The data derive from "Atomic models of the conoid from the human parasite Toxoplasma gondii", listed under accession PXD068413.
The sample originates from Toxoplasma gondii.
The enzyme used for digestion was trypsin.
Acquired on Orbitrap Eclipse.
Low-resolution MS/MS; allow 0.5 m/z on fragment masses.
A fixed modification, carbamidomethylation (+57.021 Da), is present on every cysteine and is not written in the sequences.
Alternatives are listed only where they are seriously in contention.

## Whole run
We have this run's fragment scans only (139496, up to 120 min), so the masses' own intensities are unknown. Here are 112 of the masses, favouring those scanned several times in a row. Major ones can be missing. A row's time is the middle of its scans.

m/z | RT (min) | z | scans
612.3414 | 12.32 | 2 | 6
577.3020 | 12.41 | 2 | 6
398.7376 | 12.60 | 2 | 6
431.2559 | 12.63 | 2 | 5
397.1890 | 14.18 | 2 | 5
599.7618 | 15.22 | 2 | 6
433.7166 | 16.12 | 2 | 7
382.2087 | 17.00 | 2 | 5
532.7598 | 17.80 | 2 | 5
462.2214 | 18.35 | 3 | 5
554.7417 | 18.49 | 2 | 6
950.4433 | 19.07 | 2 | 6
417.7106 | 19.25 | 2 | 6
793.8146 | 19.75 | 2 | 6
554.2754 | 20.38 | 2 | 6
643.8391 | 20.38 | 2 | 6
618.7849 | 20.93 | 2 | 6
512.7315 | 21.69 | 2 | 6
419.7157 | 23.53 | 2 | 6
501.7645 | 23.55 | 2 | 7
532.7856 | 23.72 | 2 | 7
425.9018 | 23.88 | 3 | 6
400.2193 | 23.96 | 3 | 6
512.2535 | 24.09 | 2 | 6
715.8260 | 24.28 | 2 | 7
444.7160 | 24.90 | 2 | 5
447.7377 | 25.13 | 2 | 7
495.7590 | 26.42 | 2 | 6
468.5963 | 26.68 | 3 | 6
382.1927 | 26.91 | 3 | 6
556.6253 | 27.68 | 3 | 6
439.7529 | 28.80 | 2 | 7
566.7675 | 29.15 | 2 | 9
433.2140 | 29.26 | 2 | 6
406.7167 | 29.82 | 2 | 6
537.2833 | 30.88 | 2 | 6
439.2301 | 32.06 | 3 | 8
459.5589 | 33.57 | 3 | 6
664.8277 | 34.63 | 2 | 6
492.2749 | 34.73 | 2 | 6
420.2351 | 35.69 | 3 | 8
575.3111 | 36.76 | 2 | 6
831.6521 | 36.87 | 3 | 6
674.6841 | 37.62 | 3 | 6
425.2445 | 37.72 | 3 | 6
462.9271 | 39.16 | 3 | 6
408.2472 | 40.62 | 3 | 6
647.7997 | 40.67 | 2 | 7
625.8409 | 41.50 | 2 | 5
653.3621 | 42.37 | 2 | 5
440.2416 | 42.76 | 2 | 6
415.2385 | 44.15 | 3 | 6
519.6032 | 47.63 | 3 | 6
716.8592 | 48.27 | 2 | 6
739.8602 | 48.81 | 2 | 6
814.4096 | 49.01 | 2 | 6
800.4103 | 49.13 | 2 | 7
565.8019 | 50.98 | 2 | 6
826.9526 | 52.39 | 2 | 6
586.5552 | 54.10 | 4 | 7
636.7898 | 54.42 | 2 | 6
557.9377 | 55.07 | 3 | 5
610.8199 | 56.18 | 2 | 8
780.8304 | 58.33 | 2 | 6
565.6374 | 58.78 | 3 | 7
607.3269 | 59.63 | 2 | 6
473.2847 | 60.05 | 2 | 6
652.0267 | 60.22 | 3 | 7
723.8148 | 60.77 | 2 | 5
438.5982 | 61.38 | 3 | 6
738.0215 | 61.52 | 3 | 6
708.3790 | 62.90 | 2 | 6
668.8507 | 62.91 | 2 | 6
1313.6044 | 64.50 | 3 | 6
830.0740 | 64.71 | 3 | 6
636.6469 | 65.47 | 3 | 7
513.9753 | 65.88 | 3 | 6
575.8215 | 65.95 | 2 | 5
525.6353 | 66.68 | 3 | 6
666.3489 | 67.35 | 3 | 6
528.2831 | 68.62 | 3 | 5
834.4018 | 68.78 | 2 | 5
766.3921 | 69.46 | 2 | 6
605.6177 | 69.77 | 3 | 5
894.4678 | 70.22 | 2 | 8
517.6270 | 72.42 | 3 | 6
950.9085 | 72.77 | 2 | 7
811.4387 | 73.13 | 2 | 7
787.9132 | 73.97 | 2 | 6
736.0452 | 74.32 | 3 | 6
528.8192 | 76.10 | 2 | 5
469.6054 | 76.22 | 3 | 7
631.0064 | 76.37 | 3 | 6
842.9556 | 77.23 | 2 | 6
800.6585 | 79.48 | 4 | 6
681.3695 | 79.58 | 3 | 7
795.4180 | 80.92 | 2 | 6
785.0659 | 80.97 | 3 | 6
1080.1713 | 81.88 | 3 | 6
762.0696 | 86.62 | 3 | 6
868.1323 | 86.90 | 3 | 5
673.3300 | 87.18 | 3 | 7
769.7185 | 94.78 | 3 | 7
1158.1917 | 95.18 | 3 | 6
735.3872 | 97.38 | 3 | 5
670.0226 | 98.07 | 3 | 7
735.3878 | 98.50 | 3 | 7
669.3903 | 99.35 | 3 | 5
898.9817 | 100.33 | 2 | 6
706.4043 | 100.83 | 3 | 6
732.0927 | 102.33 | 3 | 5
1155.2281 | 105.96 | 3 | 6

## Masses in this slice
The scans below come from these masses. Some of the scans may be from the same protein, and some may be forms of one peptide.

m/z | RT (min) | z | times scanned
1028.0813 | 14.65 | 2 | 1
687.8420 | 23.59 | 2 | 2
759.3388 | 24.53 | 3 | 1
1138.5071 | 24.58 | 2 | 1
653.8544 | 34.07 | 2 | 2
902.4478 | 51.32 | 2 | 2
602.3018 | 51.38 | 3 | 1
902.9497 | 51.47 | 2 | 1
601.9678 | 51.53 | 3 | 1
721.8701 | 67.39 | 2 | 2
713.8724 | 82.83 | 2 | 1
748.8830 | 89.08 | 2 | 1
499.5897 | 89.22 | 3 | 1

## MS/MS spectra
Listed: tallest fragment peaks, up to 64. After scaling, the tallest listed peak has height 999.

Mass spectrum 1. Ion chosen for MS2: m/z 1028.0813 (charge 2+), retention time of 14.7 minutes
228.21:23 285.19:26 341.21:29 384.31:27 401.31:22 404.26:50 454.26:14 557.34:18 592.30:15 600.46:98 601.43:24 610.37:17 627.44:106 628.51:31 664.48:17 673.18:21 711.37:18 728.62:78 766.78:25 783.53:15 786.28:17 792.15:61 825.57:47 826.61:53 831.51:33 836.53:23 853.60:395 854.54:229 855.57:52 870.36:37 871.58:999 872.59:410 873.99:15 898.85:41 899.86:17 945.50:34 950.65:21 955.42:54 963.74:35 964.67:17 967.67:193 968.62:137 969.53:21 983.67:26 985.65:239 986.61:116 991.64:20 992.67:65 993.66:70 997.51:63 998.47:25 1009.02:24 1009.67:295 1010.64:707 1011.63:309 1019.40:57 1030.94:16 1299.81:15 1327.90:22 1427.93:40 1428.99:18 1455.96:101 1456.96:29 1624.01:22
Interpretation: not identified

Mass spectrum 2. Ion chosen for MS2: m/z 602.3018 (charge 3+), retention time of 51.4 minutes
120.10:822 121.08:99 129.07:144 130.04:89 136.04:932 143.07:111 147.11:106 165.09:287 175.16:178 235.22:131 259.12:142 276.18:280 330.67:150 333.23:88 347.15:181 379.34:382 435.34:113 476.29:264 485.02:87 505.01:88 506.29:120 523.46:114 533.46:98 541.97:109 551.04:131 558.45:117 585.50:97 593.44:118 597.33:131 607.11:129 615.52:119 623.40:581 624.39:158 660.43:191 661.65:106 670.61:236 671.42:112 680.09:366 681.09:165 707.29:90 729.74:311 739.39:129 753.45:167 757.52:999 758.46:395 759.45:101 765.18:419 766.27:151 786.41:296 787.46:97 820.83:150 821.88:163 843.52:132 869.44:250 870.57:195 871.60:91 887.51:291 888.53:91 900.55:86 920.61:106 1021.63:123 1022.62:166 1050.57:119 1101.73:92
Interpretation: FQAVEETELSHSLASR with an M+1 precursor
Conf.: 0.99
Alternatives: none close
Protein: Transmembrane protein (TGME49_288030, S8GHA6)
Explained peaks:
120.10 immonium F
175.16 y(1)
259.12 b(2)-NH3
276.18 b(2)
333.23 y(3)
347.15 b(3)
379.34 y(7)^2
533.46 y(5)
551.04 y(10)^2
615.52 y(11)^2
680.09 y(12)^2 or b(12)^2
729.74 y(13)^2
739.39 y(7)-H2O
757.52 y(7)
758.46 y(7) iso1
765.18 y(14)^2

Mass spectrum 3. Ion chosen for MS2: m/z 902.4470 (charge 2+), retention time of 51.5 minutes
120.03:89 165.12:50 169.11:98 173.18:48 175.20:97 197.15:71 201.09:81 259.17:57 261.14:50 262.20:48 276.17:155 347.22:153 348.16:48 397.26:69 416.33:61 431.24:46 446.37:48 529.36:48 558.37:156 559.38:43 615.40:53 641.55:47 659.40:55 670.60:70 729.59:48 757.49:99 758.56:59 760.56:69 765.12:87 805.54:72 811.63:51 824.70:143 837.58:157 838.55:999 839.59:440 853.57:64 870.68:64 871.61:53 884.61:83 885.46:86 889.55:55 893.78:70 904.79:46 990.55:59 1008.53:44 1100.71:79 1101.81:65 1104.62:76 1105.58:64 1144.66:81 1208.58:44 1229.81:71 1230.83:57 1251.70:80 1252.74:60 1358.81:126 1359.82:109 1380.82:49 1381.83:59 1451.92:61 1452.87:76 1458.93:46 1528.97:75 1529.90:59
Interpretation: FQAVEETELSHSLASR
Conf.: 0.99
Alternatives: none close
Protein: Transmembrane protein (TGME49_288030, S8GHA6)
Explained peaks:
175.20 y(1)
259.17 b(2)-NH3
276.17 b(2)
347.22 b(3)
558.37 b(5)-NH3
559.38 b(5)-NH3 iso1
615.40 y(11)^2
670.60 y(6)
729.59 y(13)^2
757.49 y(7)
758.56 y(7) iso1
765.12 y(14)^2
805.54 b(7)
853.57 y(8)-NH3
870.68 y(8)
1100.71 y(10)
1101.81 y(10) iso1
1229.81 y(11)
1230.83 y(11) iso1
1358.81 y(12)
1359.82 y(12) iso1
1528.97 y(14)
1529.90 y(14) iso1

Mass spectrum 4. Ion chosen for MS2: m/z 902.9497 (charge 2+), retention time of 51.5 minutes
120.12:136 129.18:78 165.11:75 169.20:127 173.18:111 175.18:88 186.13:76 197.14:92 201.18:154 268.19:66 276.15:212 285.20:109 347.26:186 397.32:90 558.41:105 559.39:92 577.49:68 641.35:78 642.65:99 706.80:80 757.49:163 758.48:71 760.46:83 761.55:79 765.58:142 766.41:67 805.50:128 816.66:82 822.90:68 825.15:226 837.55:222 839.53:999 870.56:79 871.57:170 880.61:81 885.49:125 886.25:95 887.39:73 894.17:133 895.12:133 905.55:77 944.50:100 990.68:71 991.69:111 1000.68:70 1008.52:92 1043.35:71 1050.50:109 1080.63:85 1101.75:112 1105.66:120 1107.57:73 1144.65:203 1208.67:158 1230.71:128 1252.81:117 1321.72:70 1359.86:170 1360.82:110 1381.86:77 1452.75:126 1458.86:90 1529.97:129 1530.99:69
Interpretation: FQAVEETELSHSLASR with an M+1 precursor
Conf.: 0.70
Alternatives: something unlisted (prob. 0.30)
Protein: Transmembrane protein (TGME49_288030, S8GHA6), if the peptide is right
Explained peaks:
175.18 y(1)
276.15 b(2)
347.26 b(3)
558.41 b(5)-NH3
757.49 y(7)
758.48 y(7) iso1
805.50 b(7)
870.56 y(8)

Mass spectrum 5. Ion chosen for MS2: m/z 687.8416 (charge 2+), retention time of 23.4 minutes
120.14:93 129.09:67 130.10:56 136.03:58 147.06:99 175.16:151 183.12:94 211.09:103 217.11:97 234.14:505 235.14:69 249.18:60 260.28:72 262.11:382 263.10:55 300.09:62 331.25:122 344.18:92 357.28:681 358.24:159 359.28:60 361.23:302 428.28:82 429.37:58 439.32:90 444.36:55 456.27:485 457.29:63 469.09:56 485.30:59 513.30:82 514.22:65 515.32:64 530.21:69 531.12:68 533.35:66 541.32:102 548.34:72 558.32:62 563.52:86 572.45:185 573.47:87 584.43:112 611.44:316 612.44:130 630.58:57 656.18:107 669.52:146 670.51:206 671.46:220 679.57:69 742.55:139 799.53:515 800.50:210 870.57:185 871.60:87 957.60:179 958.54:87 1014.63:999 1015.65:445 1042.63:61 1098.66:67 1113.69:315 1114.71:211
Interpretation: NFVGSAGASQPPSR
Conf.: 0.99
Alternatives: none close
Protein: Transmembrane protein (TGME49_288030, S8GHA6)
Explained peaks:
120.14 immonium F
175.16 y(1)
234.14 a(2)
262.11 y(2) or b(2)
344.18 b(3)-NH3
359.28 y(3)
361.23 b(3)
439.32 y(4)-NH3
456.27 y(4)
457.29 y(4) iso1
558.32 b(6)-H2O
584.43 y(5)
671.46 y(6)
742.55 y(7)
799.53 y(8)
800.50 y(8) iso1
870.57 y(9)
871.60 y(9) iso1
957.60 y(10)
958.54 y(10) iso1
1014.63 y(11)
1015.65 y(11) iso1
1113.69 y(12)
1114.71 y(12) iso1

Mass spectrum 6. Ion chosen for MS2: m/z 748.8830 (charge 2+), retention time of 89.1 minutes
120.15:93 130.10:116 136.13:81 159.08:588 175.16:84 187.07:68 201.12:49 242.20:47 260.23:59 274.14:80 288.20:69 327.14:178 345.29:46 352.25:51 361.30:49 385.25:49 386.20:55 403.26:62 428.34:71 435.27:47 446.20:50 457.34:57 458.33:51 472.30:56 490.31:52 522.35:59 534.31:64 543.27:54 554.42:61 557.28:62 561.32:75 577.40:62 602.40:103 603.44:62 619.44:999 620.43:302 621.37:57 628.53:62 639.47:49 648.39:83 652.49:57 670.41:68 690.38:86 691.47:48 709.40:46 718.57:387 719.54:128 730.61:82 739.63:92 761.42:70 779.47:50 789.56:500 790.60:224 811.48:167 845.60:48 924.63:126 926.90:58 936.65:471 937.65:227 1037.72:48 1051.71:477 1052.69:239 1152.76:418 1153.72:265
Interpretation: ASWTDFAVPALYR
Conf.: 0.99
Alternatives: none close
Protein: very-long-chain (3R)-3-hydroxyacyl-CoA dehydratase (TGME49_311290, A0A125YHT2)
Explained peaks:
120.15 immonium F
136.13 immonium Y
175.16 y(1)
327.14 b(3)-H2O
345.29 b(3)
428.34 b(4)-H2O
446.20 b(4)
522.35 y(4)
543.27 b(5)-H2O
561.32 b(5)
602.40 y(5)-NH3
619.44 y(5)
620.43 y(5) iso1
690.38 b(6)-H2O
691.47 b(6)-H2O iso1
718.57 y(6)
719.54 y(6) iso1
761.42 b(7)-H2O
779.47 b(7)
789.56 y(7)
790.60 y(7) iso1
936.65 y(8)
937.65 y(8) iso1
1051.71 y(9)
1052.69 y(9) iso1
1152.76 y(10)
1153.72 y(10) iso1

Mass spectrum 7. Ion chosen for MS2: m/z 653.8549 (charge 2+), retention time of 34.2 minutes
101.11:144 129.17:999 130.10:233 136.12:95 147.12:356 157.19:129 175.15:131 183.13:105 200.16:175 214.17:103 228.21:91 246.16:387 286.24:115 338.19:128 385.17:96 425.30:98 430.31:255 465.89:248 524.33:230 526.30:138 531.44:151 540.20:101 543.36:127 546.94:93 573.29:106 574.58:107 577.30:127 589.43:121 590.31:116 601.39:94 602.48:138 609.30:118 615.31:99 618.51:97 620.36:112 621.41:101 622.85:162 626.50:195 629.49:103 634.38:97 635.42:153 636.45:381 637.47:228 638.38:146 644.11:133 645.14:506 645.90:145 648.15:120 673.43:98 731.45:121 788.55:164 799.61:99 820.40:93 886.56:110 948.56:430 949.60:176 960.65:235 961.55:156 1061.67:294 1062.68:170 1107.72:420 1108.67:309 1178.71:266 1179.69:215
Interpretation: KAFGDDAATAIVK
Conf.: 0.99
Alternatives: none close
Protein: very-long-chain (3R)-3-hydroxyacyl-CoA dehydratase (TGME49_311290, A0A125YHT2)
Explained peaks:
101.11 a(1)
129.17 y(1)-H2O
147.12 y(1)
183.13 b(2)-NH3
200.16 b(2)
228.21 y(2)-H2O
246.16 y(2)
430.31 y(4)
531.44 y(5)
602.48 y(6)
634.38 b(6)
645.14 prec-H2O^2
673.43 y(7)
788.55 y(8)
886.56 y(9)-NH3
948.56 b(10)
949.60 b(10) iso1
960.65 y(10)
961.55 y(10) iso1
1061.67 b(11)
1062.68 b(11) iso1
1107.72 y(11)
1108.67 y(11) iso1
1178.71 y(12)
1179.69 y(12) iso1

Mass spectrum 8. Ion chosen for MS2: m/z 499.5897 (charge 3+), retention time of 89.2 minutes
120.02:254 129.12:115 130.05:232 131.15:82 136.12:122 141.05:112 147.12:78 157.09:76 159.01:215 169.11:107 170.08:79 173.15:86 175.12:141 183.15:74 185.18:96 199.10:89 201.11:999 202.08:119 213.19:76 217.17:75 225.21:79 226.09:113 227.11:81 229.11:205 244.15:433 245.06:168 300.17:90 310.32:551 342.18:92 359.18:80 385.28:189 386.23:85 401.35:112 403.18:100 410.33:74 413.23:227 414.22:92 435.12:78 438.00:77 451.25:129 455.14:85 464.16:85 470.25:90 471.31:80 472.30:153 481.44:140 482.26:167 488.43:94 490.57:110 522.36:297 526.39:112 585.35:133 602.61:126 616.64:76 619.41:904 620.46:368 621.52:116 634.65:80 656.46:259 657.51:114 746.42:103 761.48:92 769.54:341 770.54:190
The same neutral mass as scan 6, at another charge and at about the same time. Shared peaks include scan 6's y(1), y(4) and y(5).
Interpretation: ASWTDFAVPALYR
Conf.: 0.99
Alternatives: none close
Protein: very-long-chain (3R)-3-hydroxyacyl-CoA dehydratase (TGME49_311290, A0A125YHT2)
Explained peaks:
120.02 immonium F
136.12 immonium Y
141.05 b(2)-H2O
157.09 y(1)-H2O
175.12 y(1)
310.32 y(5)^2
451.25 y(3)
488.43 b(9)^2
522.36 y(4)
526.39 y(9)^2
619.41 y(5)
620.46 y(5) iso1

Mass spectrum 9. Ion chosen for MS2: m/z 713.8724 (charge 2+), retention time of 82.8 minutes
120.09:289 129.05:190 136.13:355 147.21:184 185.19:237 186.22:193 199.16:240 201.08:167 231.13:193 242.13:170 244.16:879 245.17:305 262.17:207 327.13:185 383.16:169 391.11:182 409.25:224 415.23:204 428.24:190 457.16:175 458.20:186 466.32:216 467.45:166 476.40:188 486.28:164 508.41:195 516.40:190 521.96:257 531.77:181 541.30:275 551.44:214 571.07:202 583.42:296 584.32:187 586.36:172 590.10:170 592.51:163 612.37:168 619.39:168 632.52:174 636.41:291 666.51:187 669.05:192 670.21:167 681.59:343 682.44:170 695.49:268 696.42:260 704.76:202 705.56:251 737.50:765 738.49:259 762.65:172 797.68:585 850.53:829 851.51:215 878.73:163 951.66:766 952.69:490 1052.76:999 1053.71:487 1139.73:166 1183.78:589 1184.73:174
Interpretation: SGVMTTLTQVFSR
Conf.: 0.99
Alternatives: none close
Protein: very-long-chain (3R)-3-hydroxyacyl-CoA dehydratase (TGME49_311290, A0A125YHT2)
Explained peaks:
120.09 immonium F
244.16 b(3)
262.17 y(2)
409.25 y(3)
458.20 b(5)-H2O
476.40 b(5) or y(8)^2
508.41 y(4)
592.51 y(10)^2
619.39 y(5)-NH3
636.41 y(5)
737.50 y(6)
738.49 y(6) iso1
850.53 y(7)
851.51 y(7) iso1
951.66 y(8)
952.69 y(8) iso1
1052.76 y(9)
1053.71 y(9) iso1
1183.78 y(10)
1184.73 y(10) iso1

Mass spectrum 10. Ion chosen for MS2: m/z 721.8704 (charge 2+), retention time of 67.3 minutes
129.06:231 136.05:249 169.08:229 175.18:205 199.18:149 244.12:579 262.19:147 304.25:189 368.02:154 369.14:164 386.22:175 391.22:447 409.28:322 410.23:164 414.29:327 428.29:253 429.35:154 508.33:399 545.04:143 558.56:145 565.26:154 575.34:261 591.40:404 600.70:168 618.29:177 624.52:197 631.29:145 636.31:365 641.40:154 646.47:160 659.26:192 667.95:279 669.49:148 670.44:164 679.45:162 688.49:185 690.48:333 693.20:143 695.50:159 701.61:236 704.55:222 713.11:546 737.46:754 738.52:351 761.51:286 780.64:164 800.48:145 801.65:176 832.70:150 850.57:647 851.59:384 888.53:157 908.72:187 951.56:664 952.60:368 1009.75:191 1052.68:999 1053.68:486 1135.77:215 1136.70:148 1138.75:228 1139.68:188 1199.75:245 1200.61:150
Compared with scan 9, the neutral mass is about 16.00 Da heavier. The peaks in common include that scan's y(2), y(3), y(4), y(5), y(6), y(7), y(8) and y(9). Moved by the same mass: that scan's y(10) to 1199.75.
Interpretation: SGVM[+15.9949]TTLTQVFSR
Conf.: 0.99
Alternatives: none close
Protein: very-long-chain (3R)-3-hydroxyacyl-CoA dehydratase (TGME49_311290, A0A125YHT2)
Explained peaks:
175.18 y(1)
244.12 b(3)
262.19 y(2)
391.22 b(4)
409.28 y(3)
508.33 y(4)
575.34 b(6)-H2O
636.31 y(5)
713.11 prec-H2O^2
737.46 y(6)
738.52 y(6) iso1
850.57 y(7)
851.59 y(7) iso1
951.56 y(8)
952.60 y(8) iso1
1052.68 y(9)
1053.68 y(9) iso1
1199.75 y(10)
1200.61 y(10) iso1

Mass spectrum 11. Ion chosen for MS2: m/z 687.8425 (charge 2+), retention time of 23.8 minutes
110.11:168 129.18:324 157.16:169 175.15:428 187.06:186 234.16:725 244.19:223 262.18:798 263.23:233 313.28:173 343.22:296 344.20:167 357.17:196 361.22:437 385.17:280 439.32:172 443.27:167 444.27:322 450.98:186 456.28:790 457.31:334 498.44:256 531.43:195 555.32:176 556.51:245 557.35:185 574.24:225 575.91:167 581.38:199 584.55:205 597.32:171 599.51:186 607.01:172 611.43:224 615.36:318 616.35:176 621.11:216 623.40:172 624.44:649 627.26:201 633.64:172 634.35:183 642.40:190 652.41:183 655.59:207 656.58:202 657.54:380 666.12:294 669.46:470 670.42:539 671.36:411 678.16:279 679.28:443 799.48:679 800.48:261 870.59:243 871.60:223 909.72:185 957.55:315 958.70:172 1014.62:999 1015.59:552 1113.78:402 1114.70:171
The same precursor as scan 5 and at about the same time. Recurring here: that scan's b(3), y(1), y(4), y(8), y(9), y(10) and y(11).
Interpretation: NFVGSAGASQPPSR
Conf.: 0.99
Alternatives: none close
Protein: Transmembrane protein (TGME49_288030, S8GHA6)
Explained peaks:
157.16 y(1)-H2O
175.15 y(1)
234.16 a(2)
244.19 b(2)-H2O or y(2)-H2O
262.18 y(2) or b(2)
343.22 b(3)-H2O
361.22 b(3)
439.32 y(4)-NH3
456.28 y(4)
457.31 y(4) iso1
615.36 b(7)-H2O
679.28 prec-H2O^2
799.48 y(8)
800.48 y(8) iso1
870.59 y(9)
957.55 y(10)
958.70 y(10) iso1
1014.62 y(11)
1015.59 y(11) iso1
1113.78 y(12) or b(12)

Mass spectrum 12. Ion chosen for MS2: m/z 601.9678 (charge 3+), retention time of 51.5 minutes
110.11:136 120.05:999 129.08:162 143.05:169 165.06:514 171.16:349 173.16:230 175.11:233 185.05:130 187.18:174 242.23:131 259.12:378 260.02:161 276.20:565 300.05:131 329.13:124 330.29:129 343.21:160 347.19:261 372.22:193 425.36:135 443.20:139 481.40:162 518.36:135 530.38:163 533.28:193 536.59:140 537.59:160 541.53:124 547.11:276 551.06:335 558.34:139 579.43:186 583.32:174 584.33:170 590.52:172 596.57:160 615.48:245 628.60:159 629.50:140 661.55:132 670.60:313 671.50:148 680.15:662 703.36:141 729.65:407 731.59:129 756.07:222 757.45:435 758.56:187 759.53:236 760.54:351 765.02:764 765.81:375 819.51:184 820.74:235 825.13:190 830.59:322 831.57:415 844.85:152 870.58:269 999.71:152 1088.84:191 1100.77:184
The same neutral mass as scan 3, at another charge and at about the same time. The peaks in common include that scan's y(1), y(6), y(7), y(8), y(10), y(11)^2, y(13)^2 and y(14)^2.
Interpretation: FQAVEETELSHSLASR
Conf.: 0.99
Alternatives: none close
Protein: Transmembrane protein (TGME49_288030, S8GHA6)
Explained peaks:
110.11 immonium H
120.05 immonium F
175.11 y(1)
259.12 b(2)-NH3
276.20 b(2)
329.13 b(3)-H2O
347.19 b(3)
533.28 y(5)
551.06 y(10)^2
558.34 b(5)-NH3
615.48 y(11)^2
670.60 y(6)
671.50 y(6) iso1
680.15 y(12)^2 or b(12)^2
729.65 y(13)^2
756.07 y(14)-H2O^2
757.45 y(7)
758.56 y(7) iso1
765.02 y(14)^2
870.58 y(8)
999.71 y(9)
1100.77 y(10)

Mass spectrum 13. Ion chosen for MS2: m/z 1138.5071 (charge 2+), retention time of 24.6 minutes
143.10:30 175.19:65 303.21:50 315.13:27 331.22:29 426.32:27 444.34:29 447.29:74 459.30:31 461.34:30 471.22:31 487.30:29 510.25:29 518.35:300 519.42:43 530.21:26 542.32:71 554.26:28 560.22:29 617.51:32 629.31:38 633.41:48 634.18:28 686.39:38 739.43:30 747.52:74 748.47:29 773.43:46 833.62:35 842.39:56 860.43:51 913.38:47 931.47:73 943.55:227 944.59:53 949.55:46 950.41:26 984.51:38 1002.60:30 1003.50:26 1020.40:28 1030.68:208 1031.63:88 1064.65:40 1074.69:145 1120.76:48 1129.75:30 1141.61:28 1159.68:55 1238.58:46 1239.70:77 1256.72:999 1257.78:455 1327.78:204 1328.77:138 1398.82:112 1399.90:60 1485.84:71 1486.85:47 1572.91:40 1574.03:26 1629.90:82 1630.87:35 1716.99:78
Interpretation: AAGDSGTSGSSAAPESPVNDAGSQR
Conf.: 0.99
Alternatives: none close
Protein: Transmembrane protein (TGME49_288030, S8GHA6)
Explained peaks:
143.10 b(2)
175.19 y(1)
303.21 y(2)
315.13 b(4)
447.29 y(4)
459.30 b(6)
518.35 y(5)
519.42 y(5) iso1
542.32 b(7)-H2O
560.22 b(7)
629.31 b(8)-H2O
633.41 y(6)
686.39 b(9)-H2O
747.52 y(7)
748.47 y(7) iso1
773.43 b(10)-H2O
860.43 b(11)-H2O
931.47 b(12)-H2O
943.55 y(9)
944.59 y(9) iso1
949.55 b(12)
950.41 b(12) iso1
1002.60 b(13)-H2O
1030.68 y(10)
1031.63 y(10) iso1
1129.75 prec-H2O^2
1141.61 y(11)-H2O
1159.68 y(11)
1239.70 y(12)-NH3
1256.72 y(12)
1257.78 y(12) iso1
1327.78 y(13)
1328.77 y(13) iso1
1398.82 y(14)
1399.90 y(14) iso1
1485.84 y(15)
1486.85 y(15) iso1
1572.91 y(16)
1574.03 y(16) iso1
1629.90 y(17)
1630.87 y(17) iso1
1716.99 y(18)

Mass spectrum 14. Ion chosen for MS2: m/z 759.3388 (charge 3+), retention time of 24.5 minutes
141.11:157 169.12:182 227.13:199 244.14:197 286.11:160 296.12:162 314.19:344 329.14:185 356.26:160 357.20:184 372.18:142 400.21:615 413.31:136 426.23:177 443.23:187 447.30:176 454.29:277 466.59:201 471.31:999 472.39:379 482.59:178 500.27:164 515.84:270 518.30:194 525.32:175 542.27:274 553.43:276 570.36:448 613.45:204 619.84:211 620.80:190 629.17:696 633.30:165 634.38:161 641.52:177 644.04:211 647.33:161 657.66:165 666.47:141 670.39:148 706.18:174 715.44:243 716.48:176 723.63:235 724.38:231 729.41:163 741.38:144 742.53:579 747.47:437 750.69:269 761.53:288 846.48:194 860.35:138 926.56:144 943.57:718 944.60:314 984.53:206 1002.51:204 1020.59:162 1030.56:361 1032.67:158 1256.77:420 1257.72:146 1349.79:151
Same neutral mass as scan 13, at another charge and at about the same time. Shared peaks include that scan's y(4), y(5), y(6), y(7), y(9), y(10) and y(12).
Interpretation: AAGDSGTSGSSAAPESPVNDAGSQR
Conf.: 0.90
Alternatives: none close
Protein: Transmembrane protein (TGME49_288030, S8GHA6)
Explained peaks:
447.30 y(4)
500.27 y(5)-H2O
515.84 y(10)^2
518.30 y(5)
542.27 b(7)-H2O
629.17 y(12)^2
633.30 y(6)
647.33 b(8)
729.41 y(7)-H2O
747.47 y(7)
846.48 y(8)
860.35 b(11)-H2O
926.56 y(9)-NH3
943.57 y(9)
944.60 y(9) iso1
1002.51 b(13)-H2O
1020.59 b(13)
1030.56 y(10)
1256.77 y(12)
1257.72 y(12) iso1

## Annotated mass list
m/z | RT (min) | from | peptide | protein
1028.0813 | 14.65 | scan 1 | unknown | -
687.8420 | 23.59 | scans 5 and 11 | NFVGSAGASQPPSR | Transmembrane protein (S8GHA6)
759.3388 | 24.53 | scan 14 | AAGDSGTSGSSAAPESPVNDAGSQR | Transmembrane protein (S8GHA6)
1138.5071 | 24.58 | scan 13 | AAGDSGTSGSSAAPESPVNDAGSQR | Transmembrane protein (S8GHA6)
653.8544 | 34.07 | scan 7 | KAFGDDAATAIVK | very-long-chain (3R)-3-hydroxyacyl-CoA dehydratase (A0A125YHT2)
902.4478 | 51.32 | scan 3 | FQAVEETELSHSLASR | Transmembrane protein (S8GHA6)
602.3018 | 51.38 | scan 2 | FQAVEETELSHSLASR with an M+1 precursor | Transmembrane protein (S8GHA6)
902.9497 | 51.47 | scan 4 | FQAVEETELSHSLASR with an M+1 precursor (uncertain) | Transmembrane protein (S8GHA6), if the peptide is right
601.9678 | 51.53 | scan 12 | FQAVEETELSHSLASR | Transmembrane protein (S8GHA6)
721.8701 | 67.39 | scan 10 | SGVM[+15.9949]TTLTQVFSR | very-long-chain (3R)-3-hydroxyacyl-CoA dehydratase (A0A125YHT2)
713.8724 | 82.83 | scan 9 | SGVMTTLTQVFSR | very-long-chain (3R)-3-hydroxyacyl-CoA dehydratase (A0A125YHT2)
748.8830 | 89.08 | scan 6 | ASWTDFAVPALYR | very-long-chain (3R)-3-hydroxyacyl-CoA dehydratase (A0A125YHT2)
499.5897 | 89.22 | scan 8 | ASWTDFAVPALYR | very-long-chain (3R)-3-hydroxyacyl-CoA dehydratase (A0A125YHT2)

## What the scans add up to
- Scans 2, 3, 5, 11, 12, 13 and 14: 3 peptides of Transmembrane protein (TGME49_288030, S8GHA6). These scans cover residues 16-40 and 189-218 of its 404 residues. Scan 4 may belong here too.
- Scans 6, 7, 8, 9 and 10: 3 peptides of very-long-chain (3R)-3-hydroxyacyl-CoA dehydratase (TGME49_311290, A0A125YHT2). These scans cover residues 55-67, 94-106 and 160-172 of its 274 residues.